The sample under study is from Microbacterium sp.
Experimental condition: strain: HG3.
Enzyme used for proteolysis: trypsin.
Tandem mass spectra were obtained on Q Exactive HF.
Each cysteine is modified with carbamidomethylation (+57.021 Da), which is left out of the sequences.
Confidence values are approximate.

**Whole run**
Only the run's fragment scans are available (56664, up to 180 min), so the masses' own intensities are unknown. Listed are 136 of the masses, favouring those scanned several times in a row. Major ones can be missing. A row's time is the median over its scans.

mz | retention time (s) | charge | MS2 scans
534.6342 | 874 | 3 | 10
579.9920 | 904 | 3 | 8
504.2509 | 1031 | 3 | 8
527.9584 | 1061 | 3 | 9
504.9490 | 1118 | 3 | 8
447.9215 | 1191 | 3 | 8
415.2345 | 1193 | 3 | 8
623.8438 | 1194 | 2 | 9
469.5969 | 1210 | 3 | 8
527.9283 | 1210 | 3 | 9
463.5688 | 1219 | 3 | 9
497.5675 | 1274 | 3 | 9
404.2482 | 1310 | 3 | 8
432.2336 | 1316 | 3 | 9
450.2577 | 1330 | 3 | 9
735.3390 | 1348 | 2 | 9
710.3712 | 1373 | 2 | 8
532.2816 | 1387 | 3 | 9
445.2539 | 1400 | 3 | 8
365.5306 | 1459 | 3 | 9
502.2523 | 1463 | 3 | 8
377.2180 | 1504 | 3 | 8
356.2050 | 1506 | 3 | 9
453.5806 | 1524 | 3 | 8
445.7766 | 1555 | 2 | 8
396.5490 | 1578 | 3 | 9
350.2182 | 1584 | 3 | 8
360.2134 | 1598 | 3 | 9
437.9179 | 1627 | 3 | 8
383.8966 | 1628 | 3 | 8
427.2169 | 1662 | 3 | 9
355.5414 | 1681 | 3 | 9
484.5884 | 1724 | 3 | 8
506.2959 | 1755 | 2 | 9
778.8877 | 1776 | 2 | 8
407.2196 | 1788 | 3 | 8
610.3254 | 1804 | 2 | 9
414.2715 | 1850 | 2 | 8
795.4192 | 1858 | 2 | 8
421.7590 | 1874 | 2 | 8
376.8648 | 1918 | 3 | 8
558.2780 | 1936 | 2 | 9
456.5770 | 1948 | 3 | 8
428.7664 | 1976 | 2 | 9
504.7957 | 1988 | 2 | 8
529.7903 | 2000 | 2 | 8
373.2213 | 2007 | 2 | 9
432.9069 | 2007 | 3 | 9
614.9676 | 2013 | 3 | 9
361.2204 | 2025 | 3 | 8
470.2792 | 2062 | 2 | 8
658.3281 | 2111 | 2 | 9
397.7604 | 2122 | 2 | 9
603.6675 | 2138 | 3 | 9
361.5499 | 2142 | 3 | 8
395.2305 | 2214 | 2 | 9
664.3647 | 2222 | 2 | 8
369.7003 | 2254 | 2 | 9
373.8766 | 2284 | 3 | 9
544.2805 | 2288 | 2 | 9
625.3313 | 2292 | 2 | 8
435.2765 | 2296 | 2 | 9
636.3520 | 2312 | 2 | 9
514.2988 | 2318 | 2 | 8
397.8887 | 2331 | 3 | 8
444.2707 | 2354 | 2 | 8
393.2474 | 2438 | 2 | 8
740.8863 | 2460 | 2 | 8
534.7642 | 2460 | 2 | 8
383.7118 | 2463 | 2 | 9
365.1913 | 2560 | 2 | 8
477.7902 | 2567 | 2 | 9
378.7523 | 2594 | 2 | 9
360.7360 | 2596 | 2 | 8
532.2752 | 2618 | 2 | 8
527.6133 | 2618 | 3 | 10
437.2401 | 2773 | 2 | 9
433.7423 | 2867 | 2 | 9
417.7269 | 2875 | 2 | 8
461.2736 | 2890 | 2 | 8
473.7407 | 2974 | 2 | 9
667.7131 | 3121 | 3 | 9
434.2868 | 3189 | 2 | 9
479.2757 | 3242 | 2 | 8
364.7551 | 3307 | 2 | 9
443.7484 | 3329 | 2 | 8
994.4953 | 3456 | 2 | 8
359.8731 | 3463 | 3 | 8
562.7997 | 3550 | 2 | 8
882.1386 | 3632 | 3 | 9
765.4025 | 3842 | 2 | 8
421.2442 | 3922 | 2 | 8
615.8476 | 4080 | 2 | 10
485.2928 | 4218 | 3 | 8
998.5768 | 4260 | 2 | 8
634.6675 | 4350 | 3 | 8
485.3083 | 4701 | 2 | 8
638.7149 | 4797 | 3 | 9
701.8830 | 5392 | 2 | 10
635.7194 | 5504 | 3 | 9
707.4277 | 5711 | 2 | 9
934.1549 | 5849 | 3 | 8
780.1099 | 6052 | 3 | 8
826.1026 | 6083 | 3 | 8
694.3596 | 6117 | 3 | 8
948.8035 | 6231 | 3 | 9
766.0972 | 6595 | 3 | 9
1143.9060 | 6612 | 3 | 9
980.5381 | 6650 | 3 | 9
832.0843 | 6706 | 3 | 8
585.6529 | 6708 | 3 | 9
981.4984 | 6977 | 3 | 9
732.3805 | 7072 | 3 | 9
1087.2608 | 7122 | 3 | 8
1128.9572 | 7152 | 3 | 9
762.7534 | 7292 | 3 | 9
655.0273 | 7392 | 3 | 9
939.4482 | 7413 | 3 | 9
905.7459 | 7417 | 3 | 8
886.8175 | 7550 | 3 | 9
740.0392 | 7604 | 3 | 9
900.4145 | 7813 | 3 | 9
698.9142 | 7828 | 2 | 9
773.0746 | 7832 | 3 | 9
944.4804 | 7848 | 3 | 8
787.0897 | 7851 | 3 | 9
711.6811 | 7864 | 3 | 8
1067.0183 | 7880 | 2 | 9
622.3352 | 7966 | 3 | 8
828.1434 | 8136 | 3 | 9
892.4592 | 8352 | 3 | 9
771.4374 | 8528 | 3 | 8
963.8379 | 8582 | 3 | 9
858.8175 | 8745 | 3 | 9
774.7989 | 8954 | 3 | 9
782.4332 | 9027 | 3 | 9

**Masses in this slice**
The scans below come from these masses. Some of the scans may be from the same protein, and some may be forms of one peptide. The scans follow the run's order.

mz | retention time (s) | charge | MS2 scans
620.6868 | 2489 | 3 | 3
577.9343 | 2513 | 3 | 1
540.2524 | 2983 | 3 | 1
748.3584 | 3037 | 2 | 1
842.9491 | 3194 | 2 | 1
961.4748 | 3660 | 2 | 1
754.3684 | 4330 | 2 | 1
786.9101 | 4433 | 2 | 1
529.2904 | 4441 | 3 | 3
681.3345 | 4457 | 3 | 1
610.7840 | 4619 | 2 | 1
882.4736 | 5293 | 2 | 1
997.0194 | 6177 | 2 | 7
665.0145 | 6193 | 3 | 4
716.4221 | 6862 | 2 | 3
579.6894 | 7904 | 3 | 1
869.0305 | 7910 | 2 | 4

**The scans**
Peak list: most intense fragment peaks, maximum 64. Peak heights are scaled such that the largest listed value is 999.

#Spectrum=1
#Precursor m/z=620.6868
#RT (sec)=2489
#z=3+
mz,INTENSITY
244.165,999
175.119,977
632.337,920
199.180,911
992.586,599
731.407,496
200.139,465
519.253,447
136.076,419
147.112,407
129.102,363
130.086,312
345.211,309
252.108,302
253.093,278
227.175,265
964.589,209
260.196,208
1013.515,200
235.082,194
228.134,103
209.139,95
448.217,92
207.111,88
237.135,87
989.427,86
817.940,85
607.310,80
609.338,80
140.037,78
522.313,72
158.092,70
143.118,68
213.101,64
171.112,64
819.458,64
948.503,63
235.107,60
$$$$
Peaks accounted for:
175.119 y1
448.217 y4
519.253 y5
632.337 y6
731.407 y7
227.175 b2
992.586 b10
158.092 y1-17
609.338 b6-17
199.180 a2
964.589 a10
143.118 LG-28 internal
171.112 LG internal
209.139 VH-28 internal
237.135 VH internal
Proposed peptide: ILGEGRPLGVHVIASADR
Estimated probability: 0.90
Source protein: Cell division protein FtsK (MLI01_16240, A0A4Y4B7H6, Microbacterium maritypicum)

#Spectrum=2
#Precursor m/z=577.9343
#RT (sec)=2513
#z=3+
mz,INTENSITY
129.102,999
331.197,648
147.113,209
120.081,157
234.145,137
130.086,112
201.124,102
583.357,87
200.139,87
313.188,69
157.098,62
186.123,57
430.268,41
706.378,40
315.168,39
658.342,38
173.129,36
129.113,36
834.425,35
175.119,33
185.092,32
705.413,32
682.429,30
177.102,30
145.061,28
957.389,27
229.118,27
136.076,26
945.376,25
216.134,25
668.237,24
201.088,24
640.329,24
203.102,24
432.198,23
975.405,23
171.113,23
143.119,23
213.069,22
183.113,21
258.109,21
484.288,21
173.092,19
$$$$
Peaks accounted for: none made
Proposed peptide: unknown

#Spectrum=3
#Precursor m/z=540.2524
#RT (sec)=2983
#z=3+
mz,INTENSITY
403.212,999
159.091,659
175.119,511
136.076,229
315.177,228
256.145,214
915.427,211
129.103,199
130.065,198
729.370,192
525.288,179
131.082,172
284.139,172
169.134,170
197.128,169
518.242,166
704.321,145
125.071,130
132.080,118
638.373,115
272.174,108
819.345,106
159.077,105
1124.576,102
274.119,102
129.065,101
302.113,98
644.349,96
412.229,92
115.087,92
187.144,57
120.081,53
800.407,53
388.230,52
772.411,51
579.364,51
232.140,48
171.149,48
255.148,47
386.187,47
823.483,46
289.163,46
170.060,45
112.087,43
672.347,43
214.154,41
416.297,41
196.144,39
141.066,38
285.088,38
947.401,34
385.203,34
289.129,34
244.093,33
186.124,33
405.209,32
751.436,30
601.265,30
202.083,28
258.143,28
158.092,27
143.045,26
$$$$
Peaks accounted for:
175.119 y1
403.212 y3
518.242 y4
704.321 y5
819.345 y6
947.401 y8
159.077 b2
315.177 b3
158.092 b3(2+)
412.229 b4
255.148 b5(2+)
672.347 b6
729.370 b7
800.407 b8
915.427 b9
289.129 y2-17
385.203 y3-18
386.187 y3-17
141.066 b2-18
131.082 a2
644.349 a6
772.411 a8
129.065 GA internal
244.093 GAD internal
274.119 DW-28 internal
302.113 DW internal
601.265 PPYGAD internal
112.087 imm. R-17
136.076 imm. Y
159.091 imm. W
Proposed peptide: SARPPYGADWDPMR
Estimated probability: 0.99
Source protein: Cell division protein FtsK (MLI01_16240, A0A4Y4B7H6, Microbacterium maritypicum)

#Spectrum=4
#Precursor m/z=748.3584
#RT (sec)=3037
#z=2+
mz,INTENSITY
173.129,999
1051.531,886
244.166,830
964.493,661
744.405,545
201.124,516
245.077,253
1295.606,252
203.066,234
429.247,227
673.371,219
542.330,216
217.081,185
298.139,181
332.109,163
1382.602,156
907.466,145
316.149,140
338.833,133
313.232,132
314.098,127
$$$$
Peaks accounted for:
244.166 y2
429.247 y4
542.330 y5
673.371 y6
744.405 y7
907.466 y8
964.493 y9
1051.531 y10
1295.606 y12
201.124 b2
316.149 b3
298.139 b3-18
173.129 a2
203.066 SD internal
217.081 ES internal
245.077 DE internal
314.098 SDE-18 internal
332.109 SDE internal
Proposed peptide: LSDESGYAMLNAPK
Estimated probability: 0.99
Source protein: Cell division protein FtsK (MLI01_16240, A0A4Y4B7H6, Microbacterium maritypicum)

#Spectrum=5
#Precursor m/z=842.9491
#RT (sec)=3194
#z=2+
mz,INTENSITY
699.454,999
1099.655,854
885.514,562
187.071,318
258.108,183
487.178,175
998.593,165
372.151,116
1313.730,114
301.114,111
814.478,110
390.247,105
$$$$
Peaks accounted for:
390.247 y3
699.454 y6
814.478 y7
885.514 y8
998.593 y9
1099.655 y10
1313.730 y12
187.071 b2
258.108 b3
372.151 b4
487.178 b5
301.114 AND internal
Proposed peptide: DAANDVTIADPLVSKR
Estimated probability: 0.99
Source protein: Cell division protein FtsK (MLI01_16240, A0A4Y4B7H6, Microbacterium maritypicum)

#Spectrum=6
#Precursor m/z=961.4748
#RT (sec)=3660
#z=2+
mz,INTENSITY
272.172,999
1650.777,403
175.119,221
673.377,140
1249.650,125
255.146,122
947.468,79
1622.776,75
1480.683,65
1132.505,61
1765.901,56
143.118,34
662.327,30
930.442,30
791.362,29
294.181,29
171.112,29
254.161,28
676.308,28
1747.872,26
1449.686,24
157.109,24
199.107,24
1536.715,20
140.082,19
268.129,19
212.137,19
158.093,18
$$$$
Peaks accounted for:
175.119 y1
272.172 y2
662.327 y5
791.362 y6
947.468 y7
171.112 b2
1650.777 b15
157.109 y1-18
158.093 y1-17
254.161 y2-18
255.146 y2-17
930.442 y7-17
1132.505 y9-17
1449.686 y12-17
1536.715 y13-17
143.118 a2
1622.776 a15
199.107 PT internal
Proposed peptide: GIPTSGFLSDRENFEPR
Estimated probability: 0.90
Source protein: UPF0182 protein F6W70_05645 (F6W70_05645, A0AAD3ZZE3, Microbacterium maritypicum)

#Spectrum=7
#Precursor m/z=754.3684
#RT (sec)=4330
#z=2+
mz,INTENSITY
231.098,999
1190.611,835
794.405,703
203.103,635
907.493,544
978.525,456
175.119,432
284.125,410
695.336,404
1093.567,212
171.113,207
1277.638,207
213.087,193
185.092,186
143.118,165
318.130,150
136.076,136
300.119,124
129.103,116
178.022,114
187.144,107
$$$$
Peaks accounted for:
175.119 y1
695.336 y5
794.405 y6
907.493 y7
978.525 y8
1190.611 y10
1277.638 y11
231.098 b2
318.130 b3
213.087 b2-18
300.119 b3-18
203.103 a2
185.092 SP internal
284.125 PDA internal
136.076 imm. Y
Proposed peptide: TESPDALVEYVER
Estimated probability: 0.99
Source protein: Cell division protein FtsK (MLI01_16240, A0A4Y4B7H6, Microbacterium maritypicum)

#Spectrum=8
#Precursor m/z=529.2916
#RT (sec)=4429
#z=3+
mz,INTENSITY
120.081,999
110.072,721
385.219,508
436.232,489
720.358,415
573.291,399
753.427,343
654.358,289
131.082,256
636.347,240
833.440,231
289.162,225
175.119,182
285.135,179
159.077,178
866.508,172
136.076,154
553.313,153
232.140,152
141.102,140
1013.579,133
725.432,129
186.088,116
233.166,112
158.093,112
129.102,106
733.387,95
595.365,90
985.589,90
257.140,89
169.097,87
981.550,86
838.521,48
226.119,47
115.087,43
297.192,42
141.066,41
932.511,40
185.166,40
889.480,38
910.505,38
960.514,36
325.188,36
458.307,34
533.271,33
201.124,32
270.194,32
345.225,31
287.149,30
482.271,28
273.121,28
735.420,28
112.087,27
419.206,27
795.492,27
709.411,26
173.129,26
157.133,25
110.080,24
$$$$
Peaks accounted for:
175.119 y1
232.140 y2
289.162 y3
436.232 y4
573.291 y5
287.149 y5(2+)
720.358 y6
833.440 y7
932.511 y8
270.194 b2
385.219 b3
482.271 b4
553.313 b5
654.358 b6
753.427 b7
866.508 b8
1013.579 b9
158.093 y1-17
419.206 y4-17
636.347 b6-18
735.420 b7-18
725.432 a7
838.521 a8
985.589 a9
141.102 PA-28 internal
169.097 PA internal
173.129 TV-28 internal
201.124 TV internal
257.140 FH-28 internal
285.135 FH internal
110.072 imm. H
112.087 imm. R-17
120.081 imm. F
Proposed peptide: RLDPATVLFHFGGR
Estimated probability: 0.99
Source protein: Cell division protein FtsK (MLI01_16240, A0A4Y4B7H6, Microbacterium maritypicum)

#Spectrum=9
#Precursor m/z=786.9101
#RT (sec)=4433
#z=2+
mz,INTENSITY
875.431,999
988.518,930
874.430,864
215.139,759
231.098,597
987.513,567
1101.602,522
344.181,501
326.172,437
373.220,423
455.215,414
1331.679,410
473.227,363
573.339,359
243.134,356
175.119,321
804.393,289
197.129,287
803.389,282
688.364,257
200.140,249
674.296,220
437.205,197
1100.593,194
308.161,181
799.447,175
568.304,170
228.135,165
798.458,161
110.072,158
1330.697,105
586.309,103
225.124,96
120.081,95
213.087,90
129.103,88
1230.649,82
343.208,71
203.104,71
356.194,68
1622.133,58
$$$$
Peaks accounted for:
175.119 y1
373.220 y3
573.339 y5
688.364 y6
803.389 y7
874.430 y8
987.513 y9
1100.593 y10
1330.697 y12
243.134 b2
344.181 b3
473.227 b4
586.309 b5
356.194 y3-17
225.124 b2-18
326.172 b3-18
455.215 b4-18
568.304 b5-18
215.139 a2
203.104 TE-28 internal
213.087 TE-18 internal
231.098 TE internal
804.393 y7 isotope
Proposed peptide: EITELIADDSLPTR
Estimated probability: 0.99
Source protein: Cell division protein FtsK (MLI01_16240, A0A4Y4B7H6, Microbacterium maritypicum)

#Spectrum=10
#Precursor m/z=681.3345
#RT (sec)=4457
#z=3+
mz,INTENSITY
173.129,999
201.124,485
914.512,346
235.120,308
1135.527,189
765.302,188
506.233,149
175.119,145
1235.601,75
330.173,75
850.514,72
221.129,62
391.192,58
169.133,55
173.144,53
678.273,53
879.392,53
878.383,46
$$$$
Peaks accounted for:
175.119 y1
391.192 y3
678.273 y6
765.302 y7
878.383 y8
1135.527 y11
201.124 b2
173.129 a2
235.120 PH internal
Proposed peptide: SLEMLPHVGSIISGDDSER
Estimated probability: 0.90
Source protein: Cell division protein FtsK (MLI01_16240, A0A4Y4B7H6, Microbacterium maritypicum)

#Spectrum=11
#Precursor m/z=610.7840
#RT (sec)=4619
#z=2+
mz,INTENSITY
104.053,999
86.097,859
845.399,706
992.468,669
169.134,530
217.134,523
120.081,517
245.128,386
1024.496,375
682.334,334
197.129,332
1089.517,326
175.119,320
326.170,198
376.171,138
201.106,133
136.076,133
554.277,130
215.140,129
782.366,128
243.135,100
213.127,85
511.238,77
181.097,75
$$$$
Peaks accounted for:
175.119 y1
554.277 y4
682.334 y5
845.399 y6
992.468 y7
1089.517 y8
376.171 b3
201.106 a2
217.134 PF-28 internal
245.128 PF internal
104.053 imm. M
120.081 imm. F
136.076 imm. Y
Proposed peptide: MPFYQTFMR
Estimated probability: 0.99
Source protein: Cell division protein FtsK (MLI01_16240, A0A4Y4B7H6, Microbacterium maritypicum)

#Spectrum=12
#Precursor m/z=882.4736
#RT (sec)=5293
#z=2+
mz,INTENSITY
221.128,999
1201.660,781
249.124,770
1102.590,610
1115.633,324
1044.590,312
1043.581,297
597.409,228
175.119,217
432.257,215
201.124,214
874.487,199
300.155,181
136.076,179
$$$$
Peaks accounted for:
175.119 y1
432.257 y4
1043.581 y11
1201.660 y13
249.124 b2
221.128 a2
201.124 TV internal
1044.590 y11 isotope
Proposed peptide: TFVDVSAGLGDAVVGTVR at M+1
Estimated probability: 0.90
Source protein: Cell division protein FtsK (MLI01_16240, A0A4Y4B7H6, Microbacterium maritypicum)

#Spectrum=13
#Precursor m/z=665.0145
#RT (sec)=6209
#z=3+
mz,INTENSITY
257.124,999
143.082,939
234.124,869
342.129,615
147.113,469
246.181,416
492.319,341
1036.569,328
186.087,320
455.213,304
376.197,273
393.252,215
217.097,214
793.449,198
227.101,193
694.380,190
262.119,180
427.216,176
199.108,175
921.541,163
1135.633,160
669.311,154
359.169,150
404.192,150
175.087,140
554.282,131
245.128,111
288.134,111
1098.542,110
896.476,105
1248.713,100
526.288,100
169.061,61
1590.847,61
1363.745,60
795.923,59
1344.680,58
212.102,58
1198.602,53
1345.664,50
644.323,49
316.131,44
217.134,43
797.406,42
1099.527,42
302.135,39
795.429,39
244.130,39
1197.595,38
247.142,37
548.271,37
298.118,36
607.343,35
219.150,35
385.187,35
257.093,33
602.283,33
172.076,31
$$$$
Peaks accounted for:
147.113 y1
246.181 y2
393.252 y3
492.319 y4
607.343 y5
694.380 y6
793.449 y7
921.541 y8
1036.569 y9
1135.633 y10
1248.713 y11
1363.745 y12
795.429 y14(2+)
143.082 b2
257.124 b3
404.192 b4
376.197 a4
186.087 AN internal
199.108 PE-28 internal
217.134 FP-28 internal
219.150 VF-28 internal
227.101 PE internal
234.124 NF-28 internal
244.130 DK internal
245.128 FP internal
247.142 VF internal
262.119 NF internal
302.135 VSD internal
342.129 PED internal
359.169 NFP internal
455.213 PEDL internal
554.282 PEDLV internal
669.311 PEDLVD internal
795.923 y14(2+) isotope
Proposed peptide: AANFPEDLVDKVSDVFVK
Estimated probability: 0.99

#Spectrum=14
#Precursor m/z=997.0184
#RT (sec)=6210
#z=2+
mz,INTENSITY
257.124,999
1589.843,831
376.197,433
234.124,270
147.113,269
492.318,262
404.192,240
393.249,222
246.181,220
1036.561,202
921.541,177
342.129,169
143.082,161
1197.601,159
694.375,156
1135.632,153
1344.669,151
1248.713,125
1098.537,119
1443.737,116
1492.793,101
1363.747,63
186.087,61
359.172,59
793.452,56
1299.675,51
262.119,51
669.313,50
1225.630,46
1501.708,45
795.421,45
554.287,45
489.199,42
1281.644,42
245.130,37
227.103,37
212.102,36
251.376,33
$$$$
Same neutral mass as scan 13, at another charge and at about the same time. Shared peaks include scan 13's y6, y7, y8, y9, y10, y11, y12 and y14(2+).
Peaks accounted for:
147.113 y1
246.181 y2
393.249 y3
492.318 y4
694.375 y6
793.452 y7
921.541 y8
1036.561 y9
1135.632 y10
1248.713 y11
1363.747 y12
1492.793 y13
1589.843 y14
795.421 y14(2+)
143.082 b2
257.124 b3
404.192 b4
1501.708 b14
1281.644 b12-18
376.197 a4
186.087 AN internal
227.103 PE internal
234.124 NF-28 internal
245.130 FP internal
262.119 NF internal
342.129 PED internal
359.172 NFP internal
489.199 FPED internal
669.313 PEDLVD internal
Proposed peptide: AANFPEDLVDKVSDVFVK
Estimated probability: 0.99

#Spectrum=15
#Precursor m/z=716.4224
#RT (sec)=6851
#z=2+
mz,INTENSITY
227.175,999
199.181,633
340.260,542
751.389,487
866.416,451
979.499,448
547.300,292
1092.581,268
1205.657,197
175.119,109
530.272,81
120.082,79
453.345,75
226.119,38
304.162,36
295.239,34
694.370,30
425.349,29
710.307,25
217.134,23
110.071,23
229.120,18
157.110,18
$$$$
Peaks accounted for:
175.119 y1
547.300 y4
694.370 y5
751.389 y6
866.416 y7
979.499 y8
1092.581 y9
227.175 b2
340.260 b3
453.345 b4
157.110 y1-18
530.272 y4-17
199.181 a2
425.349 a4
226.119 PQ internal
229.120 ID internal
120.082 imm. F
Proposed peptide: ILLLIDGFPQFR
Estimated probability: 0.99
Source protein: Cell division protein FtsK (MLI01_16240, A0A4Y4B7H6, Microbacterium maritypicum)

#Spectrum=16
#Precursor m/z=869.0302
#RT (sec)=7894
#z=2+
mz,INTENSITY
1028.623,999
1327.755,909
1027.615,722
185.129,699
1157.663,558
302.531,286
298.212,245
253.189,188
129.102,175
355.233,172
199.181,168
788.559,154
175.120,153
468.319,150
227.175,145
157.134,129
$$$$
Peaks accounted for:
175.120 y1
1027.615 y9
185.129 b2
298.212 b3
468.319 b5
157.134 a2
355.233 ALLG internal
Proposed peptide: LALLGLEPLLTELSVR
Estimated probability: 0.90

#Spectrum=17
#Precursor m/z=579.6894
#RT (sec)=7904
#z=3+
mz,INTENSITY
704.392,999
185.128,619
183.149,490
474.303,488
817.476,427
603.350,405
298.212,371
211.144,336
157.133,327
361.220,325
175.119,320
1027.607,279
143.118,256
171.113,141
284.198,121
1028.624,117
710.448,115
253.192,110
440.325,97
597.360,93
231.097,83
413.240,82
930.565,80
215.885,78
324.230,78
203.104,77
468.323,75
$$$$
Same neutral mass as scan 16, at another charge and at about the same time. The peaks in common include that scan's b2, b3, b5, y1 and y9.
Peaks accounted for:
175.119 y1
361.220 y3
474.303 y4
603.350 y5
704.392 y6
817.476 y7
930.565 y8
1027.607 y9
185.128 b2
298.212 b3
468.323 b5
710.448 b7
157.133 a2
440.325 a5
143.118 LG-28 internal
171.113 LG internal
183.149 PL-28 internal
203.104 TE-28 internal
211.144 PL internal
231.097 TE internal
284.198 LLG internal
324.230 PLL internal
413.240 LGLE internal
Proposed peptide: LALLGLEPLLTELSVR
Estimated probability: 0.99

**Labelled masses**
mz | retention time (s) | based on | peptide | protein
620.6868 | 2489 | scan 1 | ILGEGRPLGVHVIASADR | Cell division protein FtsK (A0A4Y4B7H6)
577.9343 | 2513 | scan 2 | unassigned | -
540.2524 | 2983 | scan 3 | SARPPYGADWDPMR | Cell division protein FtsK (A0A4Y4B7H6)
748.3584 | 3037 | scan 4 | LSDESGYAMLNAPK | Cell division protein FtsK (A0A4Y4B7H6)
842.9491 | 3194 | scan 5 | DAANDVTIADPLVSKR | Cell division protein FtsK (A0A4Y4B7H6)
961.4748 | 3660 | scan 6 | GIPTSGFLSDRENFEPR | UPF0182 protein F6W70_05645 (A0AAD3ZZE3)
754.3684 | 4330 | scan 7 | TESPDALVEYVER | Cell division protein FtsK (A0A4Y4B7H6)
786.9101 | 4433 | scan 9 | EITELIADDSLPTR | Cell division protein FtsK (A0A4Y4B7H6)
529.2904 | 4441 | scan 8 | RLDPATVLFHFGGR | Cell division protein FtsK (A0A4Y4B7H6)
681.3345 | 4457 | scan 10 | SLEMLPHVGSIISGDDSER | Cell division protein FtsK (A0A4Y4B7H6)
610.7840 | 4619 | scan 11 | MPFYQTFMR | Cell division protein FtsK (A0A4Y4B7H6)
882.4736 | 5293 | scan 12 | TFVDVSAGLGDAVVGTVR at M+1 | Cell division protein FtsK (A0A4Y4B7H6)
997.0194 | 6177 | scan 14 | AANFPEDLVDKVSDVFVK | -
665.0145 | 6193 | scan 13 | AANFPEDLVDKVSDVFVK | -
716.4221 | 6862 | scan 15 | ILLLIDGFPQFR | Cell division protein FtsK (A0A4Y4B7H6)
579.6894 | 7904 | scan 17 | LALLGLEPLLTELSVR | -
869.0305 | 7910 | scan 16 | LALLGLEPLLTELSVR | -

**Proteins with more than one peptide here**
- Scans 1, 3, 4, 5, 7, 8, 9, 10, 11, 12 and 15: 11 peptides of Cell division protein FtsK (MLI01_16240, A0A4Y4B7H6, Microbacterium maritypicum). These scans cover residues 130-145, 376-388, 505-518, 583-600, 1082-1100, 1141-1152, 1162-1188, 1208-1221, 1339-1352 and 1378-1391 of its 1499 residues.